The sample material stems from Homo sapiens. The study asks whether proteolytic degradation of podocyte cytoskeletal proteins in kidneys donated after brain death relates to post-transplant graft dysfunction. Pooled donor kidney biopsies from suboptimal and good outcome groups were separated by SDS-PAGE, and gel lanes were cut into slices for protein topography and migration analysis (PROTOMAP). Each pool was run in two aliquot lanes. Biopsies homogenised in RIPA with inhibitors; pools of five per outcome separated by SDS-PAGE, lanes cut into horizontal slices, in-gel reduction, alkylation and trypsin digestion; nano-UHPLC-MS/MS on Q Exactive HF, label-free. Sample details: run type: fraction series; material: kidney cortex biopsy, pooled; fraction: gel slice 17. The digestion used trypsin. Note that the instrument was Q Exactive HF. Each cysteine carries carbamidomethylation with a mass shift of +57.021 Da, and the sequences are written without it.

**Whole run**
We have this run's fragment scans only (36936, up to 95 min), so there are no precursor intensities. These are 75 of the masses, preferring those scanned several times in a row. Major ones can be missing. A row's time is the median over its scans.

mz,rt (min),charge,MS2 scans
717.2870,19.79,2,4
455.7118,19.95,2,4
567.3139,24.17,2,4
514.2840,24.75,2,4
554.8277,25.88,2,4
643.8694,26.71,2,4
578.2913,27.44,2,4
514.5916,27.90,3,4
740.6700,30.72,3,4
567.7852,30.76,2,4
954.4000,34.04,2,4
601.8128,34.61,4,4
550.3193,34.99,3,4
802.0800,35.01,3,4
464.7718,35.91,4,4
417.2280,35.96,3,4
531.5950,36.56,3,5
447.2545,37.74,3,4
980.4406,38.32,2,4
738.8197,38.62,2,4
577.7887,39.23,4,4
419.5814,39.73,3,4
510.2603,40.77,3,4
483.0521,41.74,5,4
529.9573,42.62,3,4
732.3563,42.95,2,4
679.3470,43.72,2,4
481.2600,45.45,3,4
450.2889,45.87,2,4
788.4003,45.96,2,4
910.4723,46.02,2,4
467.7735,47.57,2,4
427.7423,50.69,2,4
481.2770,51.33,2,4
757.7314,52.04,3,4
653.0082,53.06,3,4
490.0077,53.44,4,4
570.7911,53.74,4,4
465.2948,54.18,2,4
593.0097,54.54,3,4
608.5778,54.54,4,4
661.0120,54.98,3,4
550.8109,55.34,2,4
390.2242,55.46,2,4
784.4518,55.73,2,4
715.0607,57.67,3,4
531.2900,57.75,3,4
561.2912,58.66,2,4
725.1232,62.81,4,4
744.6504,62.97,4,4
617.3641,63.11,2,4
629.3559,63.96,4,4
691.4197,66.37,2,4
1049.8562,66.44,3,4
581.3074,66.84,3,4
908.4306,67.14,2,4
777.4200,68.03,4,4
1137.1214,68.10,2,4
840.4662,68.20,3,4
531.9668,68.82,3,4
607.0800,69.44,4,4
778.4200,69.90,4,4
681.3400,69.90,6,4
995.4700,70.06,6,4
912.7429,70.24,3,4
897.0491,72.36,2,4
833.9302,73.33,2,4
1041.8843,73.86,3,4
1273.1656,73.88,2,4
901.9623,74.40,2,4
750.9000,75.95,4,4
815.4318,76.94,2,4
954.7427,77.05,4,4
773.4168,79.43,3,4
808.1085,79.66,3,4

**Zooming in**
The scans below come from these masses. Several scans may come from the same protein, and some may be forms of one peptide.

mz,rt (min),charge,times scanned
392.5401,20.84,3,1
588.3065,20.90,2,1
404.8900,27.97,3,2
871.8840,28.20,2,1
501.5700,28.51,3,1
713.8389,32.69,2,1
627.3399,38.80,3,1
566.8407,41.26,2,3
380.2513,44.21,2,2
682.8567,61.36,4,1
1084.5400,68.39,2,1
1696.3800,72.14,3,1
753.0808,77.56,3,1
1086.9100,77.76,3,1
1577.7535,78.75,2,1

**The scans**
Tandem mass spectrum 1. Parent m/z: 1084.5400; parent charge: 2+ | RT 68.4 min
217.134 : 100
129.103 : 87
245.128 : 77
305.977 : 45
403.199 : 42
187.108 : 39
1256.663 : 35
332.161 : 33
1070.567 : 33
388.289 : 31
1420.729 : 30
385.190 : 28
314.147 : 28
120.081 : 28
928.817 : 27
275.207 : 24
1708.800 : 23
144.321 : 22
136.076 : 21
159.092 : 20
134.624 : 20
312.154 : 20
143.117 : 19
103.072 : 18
Ions assigned:
y2: 275.207
y3: 388.289
y8: 1070.567
y9: 1256.663
b3: 312.154
y1-H2O: 129.103
a2: 187.108
internal-PFS-H2O: 314.147
internal-PFS: 332.161
immonium F: 120.081
immonium Y: 136.076
immonium W: 159.092
Rank 1: DVPFSAMYWYNYEILKK at M+1, high

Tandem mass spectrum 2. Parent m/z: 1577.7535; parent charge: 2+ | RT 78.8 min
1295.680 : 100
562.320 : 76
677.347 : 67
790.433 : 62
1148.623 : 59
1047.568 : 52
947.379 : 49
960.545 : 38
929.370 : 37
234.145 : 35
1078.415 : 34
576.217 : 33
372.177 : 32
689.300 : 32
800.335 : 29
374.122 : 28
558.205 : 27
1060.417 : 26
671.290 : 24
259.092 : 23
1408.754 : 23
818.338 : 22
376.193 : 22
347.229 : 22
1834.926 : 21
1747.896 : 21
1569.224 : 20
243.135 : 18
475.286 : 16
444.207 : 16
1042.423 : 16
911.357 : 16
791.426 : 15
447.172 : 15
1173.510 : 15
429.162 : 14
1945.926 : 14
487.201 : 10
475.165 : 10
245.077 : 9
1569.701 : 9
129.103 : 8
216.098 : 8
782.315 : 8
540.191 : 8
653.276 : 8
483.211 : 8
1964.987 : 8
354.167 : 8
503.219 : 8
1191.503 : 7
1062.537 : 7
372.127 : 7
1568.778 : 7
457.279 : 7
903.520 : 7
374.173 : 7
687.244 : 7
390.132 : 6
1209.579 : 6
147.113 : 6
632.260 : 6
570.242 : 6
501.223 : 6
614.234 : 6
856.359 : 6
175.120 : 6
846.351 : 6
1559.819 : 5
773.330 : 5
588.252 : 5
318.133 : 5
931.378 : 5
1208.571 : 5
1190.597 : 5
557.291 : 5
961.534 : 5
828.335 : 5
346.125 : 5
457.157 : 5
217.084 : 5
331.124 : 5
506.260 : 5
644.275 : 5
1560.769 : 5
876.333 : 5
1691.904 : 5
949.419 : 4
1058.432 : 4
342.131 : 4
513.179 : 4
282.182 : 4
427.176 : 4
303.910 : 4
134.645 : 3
Ions assigned:
y1: 147.113
y2: 234.145
y3: 347.229
y4: 475.286
y5: 562.320
y6: 677.347
y7: 790.433
y8: 903.520
y9: 960.545
y10: 1047.568
y11: 1148.623
y12: 1295.680
y13: 1408.754
y17: 1747.896
y18: 1834.926
b3: 318.133
b4: 447.172
b5: 576.217
b6: 689.300
b7: 818.338
b8: 947.379
b9: 1078.415
b10: 1191.503
y1-H2O: 129.103
y4-H2O: 457.279
y15-NH3: 1559.819
b4-H2O: 429.162
b5-H2O: 558.205
b6-H2O: 671.290
b7-H2O: 800.335
b8-H2O: 929.370
b9-H2O: 1060.417
b10-H2O: 1173.510
prec-H2O++: 1568.778
prec-NH3++: 1569.224
internal-SQ: 216.098
internal-TD: 217.084
internal-EL: 243.135
internal-DE: 245.077
internal-EE: 259.092
internal-PAI: 282.182
internal-DSQ: 331.124
internal-TDE: 346.125
internal-EEL-H2O: 354.167
internal-EEL: 372.177
internal-DEE: 374.122
internal-EML: 374.173
internal-EEM: 390.132
internal-IDSQ: 444.207
internal-TDEE: 475.165
internal-DEEL: 487.201
internal-LEEM: 503.219
Rank 1: TTDEELEEMLESGNPAIFTSGIIDSQISK, very high

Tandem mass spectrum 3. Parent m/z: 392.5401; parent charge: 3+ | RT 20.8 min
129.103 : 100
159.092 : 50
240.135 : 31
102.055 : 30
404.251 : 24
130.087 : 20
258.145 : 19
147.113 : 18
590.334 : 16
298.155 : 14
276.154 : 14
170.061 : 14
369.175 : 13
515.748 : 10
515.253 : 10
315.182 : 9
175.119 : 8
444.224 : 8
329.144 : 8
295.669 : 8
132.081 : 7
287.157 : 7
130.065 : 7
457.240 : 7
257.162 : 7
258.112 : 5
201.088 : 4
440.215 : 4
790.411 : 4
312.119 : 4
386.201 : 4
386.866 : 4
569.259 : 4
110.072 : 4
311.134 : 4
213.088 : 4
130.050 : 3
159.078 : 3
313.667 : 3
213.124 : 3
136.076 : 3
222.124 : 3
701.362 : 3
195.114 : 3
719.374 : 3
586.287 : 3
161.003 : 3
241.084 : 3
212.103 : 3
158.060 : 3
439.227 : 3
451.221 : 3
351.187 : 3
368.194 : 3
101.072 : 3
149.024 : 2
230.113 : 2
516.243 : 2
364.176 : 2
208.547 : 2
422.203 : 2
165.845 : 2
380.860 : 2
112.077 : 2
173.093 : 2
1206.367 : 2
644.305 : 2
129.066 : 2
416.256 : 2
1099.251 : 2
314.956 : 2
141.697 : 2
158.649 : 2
Ions assigned:
y1: 147.113
y2: 276.154
y3: 404.251
y4: 590.334
y4++: 295.669
y5: 719.374
y6: 790.411
b2: 257.162
b3: 386.201
b4: 457.240
b5: 586.287
b8++: 515.253
y1-H2O: 129.103
y1-NH3: 130.087
y2-H2O: 258.145
y2-NH3++: 130.065
y4-NH3++: 287.157
y5-H2O: 701.362
y5-H2O++: 351.187
y7-H2O++: 451.221
y8-NH3++: 515.748
b2-NH3: 240.135
b3-H2O: 368.194
b3-NH3: 369.175
b4-H2O: 439.227
b4-NH3: 440.215
b5-NH3: 569.259
prec-NH3+++: 386.866
internal-EA-CO: 173.093
internal-EA: 201.088
internal-QEA-H2O: 311.134
internal-WK: 315.182
internal-QEA: 329.144
internal-EWK: 444.224
immonium Q: 101.072
immonium E: 102.055
immonium W: 159.092
Rank 1: KQEAEWKEK, very high

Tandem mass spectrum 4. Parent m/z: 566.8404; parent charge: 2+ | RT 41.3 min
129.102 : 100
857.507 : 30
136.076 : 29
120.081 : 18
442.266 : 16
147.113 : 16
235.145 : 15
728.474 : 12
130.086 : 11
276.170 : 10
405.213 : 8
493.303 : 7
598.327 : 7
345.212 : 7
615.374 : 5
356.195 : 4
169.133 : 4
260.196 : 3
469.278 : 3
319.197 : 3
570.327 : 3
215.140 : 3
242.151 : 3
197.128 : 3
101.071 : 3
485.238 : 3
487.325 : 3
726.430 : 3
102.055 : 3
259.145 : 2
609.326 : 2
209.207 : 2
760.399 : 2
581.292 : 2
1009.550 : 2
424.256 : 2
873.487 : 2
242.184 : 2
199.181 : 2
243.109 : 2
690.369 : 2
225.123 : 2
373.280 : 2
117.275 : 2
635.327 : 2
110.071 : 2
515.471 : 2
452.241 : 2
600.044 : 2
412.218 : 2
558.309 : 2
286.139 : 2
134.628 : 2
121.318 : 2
Ions assigned:
y1: 147.113
y2: 260.196
y3: 373.280
y4: 487.325
y5: 615.374
y6: 728.474
y7: 857.507
y8++: 493.303
b2: 276.170
b3: 405.213
b6: 760.399
b7: 873.487
y1-H2O: 129.102
y1-NH3: 130.086
y2-H2O: 242.184
b2-NH3: 259.145
internal-IQN: 356.195
internal-IQNL: 469.278
internal-EIQN: 485.238
immonium Q: 101.071
immonium E: 102.055
immonium F: 120.081
Rank 1: FKEIQNLIK, very high

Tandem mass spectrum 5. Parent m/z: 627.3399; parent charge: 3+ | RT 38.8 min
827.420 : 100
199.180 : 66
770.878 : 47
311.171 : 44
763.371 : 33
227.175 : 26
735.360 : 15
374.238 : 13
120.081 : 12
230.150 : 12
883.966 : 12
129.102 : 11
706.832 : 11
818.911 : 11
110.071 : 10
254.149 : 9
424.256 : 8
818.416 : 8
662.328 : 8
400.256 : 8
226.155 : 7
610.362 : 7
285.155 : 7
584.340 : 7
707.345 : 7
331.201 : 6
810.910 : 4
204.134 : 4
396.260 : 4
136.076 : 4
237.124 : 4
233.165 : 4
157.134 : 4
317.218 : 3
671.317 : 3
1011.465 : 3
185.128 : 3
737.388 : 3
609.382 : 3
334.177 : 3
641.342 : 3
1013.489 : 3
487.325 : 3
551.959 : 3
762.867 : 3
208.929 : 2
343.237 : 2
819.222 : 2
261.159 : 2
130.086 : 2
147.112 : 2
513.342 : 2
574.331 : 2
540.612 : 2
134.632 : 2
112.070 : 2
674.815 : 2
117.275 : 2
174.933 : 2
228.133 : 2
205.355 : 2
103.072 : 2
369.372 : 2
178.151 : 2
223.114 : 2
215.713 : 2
Ions assigned:
y1: 147.112
y3: 331.201
y5: 574.331
y6: 737.388
y8: 1013.489
y12++: 735.360
y13++: 770.878
y14++: 827.420
y15++: 883.966
b2: 227.175
y1-H2O: 129.102
y1-NH3: 130.086
y14-H2O++: 818.416
y14-NH3++: 818.911
a2: 199.180
internal-LA-CO: 157.134
internal-LA: 185.128
immonium F: 120.081
immonium Y: 136.076
Rank 1: LILAANRDEFYSRPSK, very high

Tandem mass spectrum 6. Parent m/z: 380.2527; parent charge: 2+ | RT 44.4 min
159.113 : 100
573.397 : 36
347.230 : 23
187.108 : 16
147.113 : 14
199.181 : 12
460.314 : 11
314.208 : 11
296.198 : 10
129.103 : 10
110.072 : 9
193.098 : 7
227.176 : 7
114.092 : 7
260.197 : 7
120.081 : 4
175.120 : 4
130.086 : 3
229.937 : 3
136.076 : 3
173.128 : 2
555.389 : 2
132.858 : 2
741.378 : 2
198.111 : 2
Ions assigned:
y1: 147.113
y2: 260.197
y3: 347.230
y4: 460.314
y5: 573.397
b2: 187.108
y1-H2O: 129.103
y1-NH3: 130.086
y5-H2O: 555.389
a2: 159.113
internal-LI-CO: 199.181
internal-LI: 227.176
internal-LIS-H2O: 296.198
internal-LIS: 314.208
Rank 1: SVLISLK, high

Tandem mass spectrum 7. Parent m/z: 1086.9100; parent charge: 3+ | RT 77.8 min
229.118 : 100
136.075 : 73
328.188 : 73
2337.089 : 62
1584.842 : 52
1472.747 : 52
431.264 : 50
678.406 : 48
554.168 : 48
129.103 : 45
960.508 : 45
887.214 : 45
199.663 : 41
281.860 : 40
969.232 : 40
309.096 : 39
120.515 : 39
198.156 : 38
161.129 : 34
Ions assigned: no ion series assigned
Rank 1: no confident match

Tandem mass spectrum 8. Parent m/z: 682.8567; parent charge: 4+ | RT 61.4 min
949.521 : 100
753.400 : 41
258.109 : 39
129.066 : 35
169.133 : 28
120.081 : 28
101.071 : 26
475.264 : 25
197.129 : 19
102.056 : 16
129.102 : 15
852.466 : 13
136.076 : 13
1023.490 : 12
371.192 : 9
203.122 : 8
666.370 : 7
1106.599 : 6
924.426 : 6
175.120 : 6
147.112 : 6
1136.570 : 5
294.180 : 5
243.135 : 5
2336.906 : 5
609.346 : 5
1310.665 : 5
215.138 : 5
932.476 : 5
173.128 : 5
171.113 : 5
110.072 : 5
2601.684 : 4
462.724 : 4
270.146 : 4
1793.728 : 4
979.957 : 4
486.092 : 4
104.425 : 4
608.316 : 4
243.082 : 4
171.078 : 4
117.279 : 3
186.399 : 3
Ions assigned:
y1: 175.120
y5: 609.346
y6: 666.370
y7: 753.400
y8: 852.466
y9: 949.521
y9++: 475.264
b2: 129.066
b3: 258.109
b4: 371.192
a2: 101.071
internal-VP-CO: 169.133
internal-VA: 171.113
internal-VP: 197.129
internal-EI-CO: 215.138
internal-EI: 243.135
immonium E: 102.056
immonium H: 110.072
immonium F: 120.081
Rank 1: GAEIVADTFRDFAVSTVPVSGPSHLR, high

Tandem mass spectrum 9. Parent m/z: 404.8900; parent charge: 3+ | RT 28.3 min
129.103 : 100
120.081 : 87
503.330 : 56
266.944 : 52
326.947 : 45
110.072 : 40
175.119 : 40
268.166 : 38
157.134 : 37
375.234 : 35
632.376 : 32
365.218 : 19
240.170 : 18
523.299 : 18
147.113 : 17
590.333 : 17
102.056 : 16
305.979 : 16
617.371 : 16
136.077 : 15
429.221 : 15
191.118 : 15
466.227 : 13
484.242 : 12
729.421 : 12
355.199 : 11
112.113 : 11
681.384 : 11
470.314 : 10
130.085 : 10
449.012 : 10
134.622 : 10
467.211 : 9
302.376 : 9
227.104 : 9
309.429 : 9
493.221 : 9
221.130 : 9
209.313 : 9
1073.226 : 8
Ions assigned:
y1: 147.113
y4: 503.330
y5: 632.376
y6: 729.421
y6++: 365.218
b2: 268.166
b3: 355.199
b4: 484.242
y1-H2O: 129.103
y1-NH3: 130.085
b4-H2O: 466.227
b4-NH3: 467.211
a1: 112.113
a2: 240.170
immonium E: 102.056
Rank 1: (+26)-LQSEPESIRK, high

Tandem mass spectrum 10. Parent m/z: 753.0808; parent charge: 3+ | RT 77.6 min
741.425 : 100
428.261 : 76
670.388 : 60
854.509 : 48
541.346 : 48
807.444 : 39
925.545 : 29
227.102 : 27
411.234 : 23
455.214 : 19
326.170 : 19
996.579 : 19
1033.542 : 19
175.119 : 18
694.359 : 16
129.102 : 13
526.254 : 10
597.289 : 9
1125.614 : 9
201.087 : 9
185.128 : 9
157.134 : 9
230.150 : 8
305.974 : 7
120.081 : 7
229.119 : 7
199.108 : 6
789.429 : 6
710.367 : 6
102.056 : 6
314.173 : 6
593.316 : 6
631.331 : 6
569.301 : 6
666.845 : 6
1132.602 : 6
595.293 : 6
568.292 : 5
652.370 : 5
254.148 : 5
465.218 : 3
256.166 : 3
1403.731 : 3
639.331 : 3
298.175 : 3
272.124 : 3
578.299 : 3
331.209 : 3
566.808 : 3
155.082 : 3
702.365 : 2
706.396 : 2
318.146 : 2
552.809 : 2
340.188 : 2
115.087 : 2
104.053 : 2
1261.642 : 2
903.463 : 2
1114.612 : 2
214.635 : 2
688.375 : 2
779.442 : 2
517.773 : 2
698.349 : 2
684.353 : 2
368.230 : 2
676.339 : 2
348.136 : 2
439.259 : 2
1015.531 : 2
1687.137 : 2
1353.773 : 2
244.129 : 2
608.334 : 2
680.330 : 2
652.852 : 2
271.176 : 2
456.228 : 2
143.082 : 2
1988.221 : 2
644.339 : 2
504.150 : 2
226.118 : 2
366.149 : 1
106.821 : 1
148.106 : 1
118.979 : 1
Ions assigned:
y1: 175.119
y3: 331.209
y4: 428.261
y4++: 214.635
y5: 541.346
y5++: 271.176
y6: 670.388
y7: 741.425
y8: 854.509
y9: 925.545
y10: 996.579
b2: 230.150
b5: 595.293
b6: 694.359
b7: 807.444
b9: 1033.542
b10: 1132.602
b10++: 566.808
b11: 1261.642
b11++: 631.331
b12++: 666.845
b13: 1403.731
b13++: 702.365
y4-NH3: 411.234
b7-H2O: 789.429
b9-H2O: 1015.531
internal-AA-CO: 115.087
internal-AA: 143.082
internal-PG: 155.082
internal-AL-CO: 157.134
internal-AL: 185.128
internal-PE-CO: 199.108
internal-EA: 201.087
internal-PE: 227.102
internal-EV: 229.119
internal-PGV: 254.148
internal-AAL: 256.166
internal-EAA: 272.124
internal-LAE: 314.173
internal-SMV: 318.146
internal-PEV: 326.170
internal-LPE: 340.188
internal-FSM-H2O: 348.136
internal-FSM: 366.149
internal-PEVE: 455.214
internal-FSMV: 465.218
internal-PEVEA: 526.254
internal-PEVEAA: 597.289
immonium E: 102.056
immonium M: 104.053
immonium F: 120.081
Rank 1: TKFSMVLPEVEAALAEIPGVR, very high

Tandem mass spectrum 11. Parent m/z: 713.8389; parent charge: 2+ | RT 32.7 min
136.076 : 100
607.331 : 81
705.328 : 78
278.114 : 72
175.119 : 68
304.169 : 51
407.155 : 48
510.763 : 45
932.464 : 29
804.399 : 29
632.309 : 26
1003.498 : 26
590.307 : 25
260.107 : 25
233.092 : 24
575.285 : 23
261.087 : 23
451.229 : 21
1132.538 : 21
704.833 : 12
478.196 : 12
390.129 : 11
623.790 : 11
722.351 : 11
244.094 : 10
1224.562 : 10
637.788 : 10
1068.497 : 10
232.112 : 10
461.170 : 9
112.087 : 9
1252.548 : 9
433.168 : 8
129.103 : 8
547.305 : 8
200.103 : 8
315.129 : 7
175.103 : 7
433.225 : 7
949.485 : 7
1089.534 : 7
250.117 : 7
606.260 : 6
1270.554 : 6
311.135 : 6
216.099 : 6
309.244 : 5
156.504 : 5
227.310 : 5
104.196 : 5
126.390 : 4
Ions assigned:
y1: 175.119
y4: 607.331
y5: 722.351
y7: 949.485
y8++: 510.763
y9++: 575.285
y10++: 632.309
b2: 278.114
b3: 407.155
b4: 478.196
b5: 606.260
b6: 705.328
b10: 1252.548
y4-NH3: 590.307
y6-NH3: 804.399
y7-NH3: 932.464
y8-NH3: 1003.498
y9-NH3: 1132.538
y10-NH3++: 623.790
b2-H2O: 260.107
b2-NH3: 261.087
b3-NH3: 390.129
b4-NH3: 461.170
a2: 250.117
a10: 1224.562
prec-H2O++: 704.833
internal-AQ: 200.103
internal-NE-CO: 216.099
internal-NE: 244.094
internal-NEA: 315.129
immonium R-NH3: 112.087
immonium Y: 136.076
Rank 1: YNEAQVDFRER, very high

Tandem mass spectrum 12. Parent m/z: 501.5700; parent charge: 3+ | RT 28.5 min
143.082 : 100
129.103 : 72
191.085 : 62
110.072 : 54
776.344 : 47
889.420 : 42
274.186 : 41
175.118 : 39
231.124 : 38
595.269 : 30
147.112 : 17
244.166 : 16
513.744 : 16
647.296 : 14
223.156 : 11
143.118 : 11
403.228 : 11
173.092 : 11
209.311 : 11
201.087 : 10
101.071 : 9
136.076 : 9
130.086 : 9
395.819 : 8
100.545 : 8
Ions assigned:
y1: 175.118
y2: 274.186
y3: 403.228
y5: 647.296
y6: 776.344
y7: 889.420
y8++: 513.744
a2: 191.085
immonium H: 110.072
Rank 1: SMEKHIEEDEVR at M+1, very high

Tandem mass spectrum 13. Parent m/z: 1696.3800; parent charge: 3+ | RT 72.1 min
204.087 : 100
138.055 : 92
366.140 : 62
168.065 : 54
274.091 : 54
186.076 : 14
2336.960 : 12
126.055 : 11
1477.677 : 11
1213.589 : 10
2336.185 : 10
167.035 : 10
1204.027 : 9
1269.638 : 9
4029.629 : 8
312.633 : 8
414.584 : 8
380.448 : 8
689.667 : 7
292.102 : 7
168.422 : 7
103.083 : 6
Ions assigned: no ion series assigned
Rank 1: not identified

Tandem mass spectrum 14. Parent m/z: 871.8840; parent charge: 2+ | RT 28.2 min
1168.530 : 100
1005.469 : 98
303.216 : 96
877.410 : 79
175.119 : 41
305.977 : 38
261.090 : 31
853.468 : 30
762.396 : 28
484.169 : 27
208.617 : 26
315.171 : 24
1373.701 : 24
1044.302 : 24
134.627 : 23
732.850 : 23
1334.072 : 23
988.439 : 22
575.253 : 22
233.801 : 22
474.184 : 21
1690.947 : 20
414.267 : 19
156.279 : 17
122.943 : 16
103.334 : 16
Ions assigned:
y1: 175.119
y2: 303.216
y7: 877.410
y8: 1005.469
y9: 1168.530
b2: 261.090
b5: 575.253
y8-NH3: 988.439
y12-H2O++: 732.850
internal-SNL: 315.171
Rank 1: MESNLYQDQSEDKR, high

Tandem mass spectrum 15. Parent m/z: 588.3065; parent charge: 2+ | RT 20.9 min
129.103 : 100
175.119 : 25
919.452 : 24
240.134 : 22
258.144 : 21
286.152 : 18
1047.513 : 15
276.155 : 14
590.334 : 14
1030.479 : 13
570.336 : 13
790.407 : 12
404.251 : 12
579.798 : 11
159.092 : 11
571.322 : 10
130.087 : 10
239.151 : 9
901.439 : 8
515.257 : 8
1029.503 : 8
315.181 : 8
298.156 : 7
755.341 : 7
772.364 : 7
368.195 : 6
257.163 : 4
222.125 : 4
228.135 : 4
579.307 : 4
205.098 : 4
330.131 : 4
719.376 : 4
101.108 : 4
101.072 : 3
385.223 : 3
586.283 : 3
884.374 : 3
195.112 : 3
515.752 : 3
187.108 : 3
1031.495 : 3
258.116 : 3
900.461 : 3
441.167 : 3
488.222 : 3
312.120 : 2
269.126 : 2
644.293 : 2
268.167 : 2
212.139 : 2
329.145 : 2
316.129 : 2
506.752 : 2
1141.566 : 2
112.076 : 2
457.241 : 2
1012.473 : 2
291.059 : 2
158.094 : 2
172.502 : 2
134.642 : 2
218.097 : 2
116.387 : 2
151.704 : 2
The same neutral mass as scan 3, in a different charge state and at about the same time. The peaks in common include that scan's b4, b5, b8++, y2, y3, y4, y5 and y6.
Ions assigned:
y2: 276.155
y3: 404.251
y4: 590.334
y5: 719.376
y6: 790.407
y7: 919.452
y8: 1047.513
b2: 257.163
b4: 457.241
b5: 586.283
b6: 772.364
b7: 900.461
b8: 1029.503
b8++: 515.257
y1-H2O: 129.103
y1-NH3: 130.087
y2-H2O: 258.144
y7-H2O: 901.439
y8-NH3: 1030.479
y8-NH3++: 515.752
b2-H2O: 239.151
b2-NH3: 240.134
b3-H2O: 368.195
b6-NH3: 755.341
b8-NH3: 1012.473
a1: 101.108
prec-H2O++: 579.307
prec-NH3++: 579.798
internal-EAE-H2O: 312.120
internal-WK: 315.181
internal-EW: 316.129
internal-QEA: 329.145
internal-EAE: 330.131
immonium Q: 101.072
immonium W: 159.092
Rank 1: KQEAEWKEK, very high

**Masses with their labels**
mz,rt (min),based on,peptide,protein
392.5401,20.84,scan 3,KQEAEWKEK,CLTA
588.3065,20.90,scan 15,KQEAEWKEK,CLTA
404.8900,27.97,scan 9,(+26)-LQSEPESIRK,CLTA
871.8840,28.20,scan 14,MESNLYQDQSEDKR,SMIM24
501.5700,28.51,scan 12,SMEKHIEEDEVR at M+1,STX3
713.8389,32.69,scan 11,YNEAQVDFRER,STX3
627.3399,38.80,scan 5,LILAANRDEFYSRPSK,TANGO2
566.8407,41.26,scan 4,FKEIQNLIK,ISOC1
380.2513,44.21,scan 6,SVLISLK,CLTA (or a close relative)
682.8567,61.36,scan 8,GAEIVADTFRDFAVSTVPVSGPSHLR,DDAH2
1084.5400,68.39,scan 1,DVPFSAMYWYNYEILKK at M+1,SLC25A40
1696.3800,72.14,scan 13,unknown,-
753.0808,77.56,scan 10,TKFSMVLPEVEAALAEIPGVR,ISOC1
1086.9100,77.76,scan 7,unknown,-
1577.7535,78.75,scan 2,TTDEELEEMLESGNPAIFTSGIIDSQISK,STX3

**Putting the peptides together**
- Scans 2, 11 and 12: 3 peptides of Syntaxin-3 (STX3, Q13277). These scans cover residues 97-108, 134-144 and 160-188 of its 289 residues.
- Scans 3, 6, 9 and 15: 3 peptides of Clathrin light chain A (CLTA, P09496). These scans cover residues 103-112, 130-138 and 236-242 of its 248 residues. 1 of the peptides could also come from a close relative.
- Scans 4 and 10: 2 peptides of Isochorismatase domain-containing protein 1 (ISOC1, Q96CN7). These scans cover residues 183-203 and 278-286 of its 298 residues.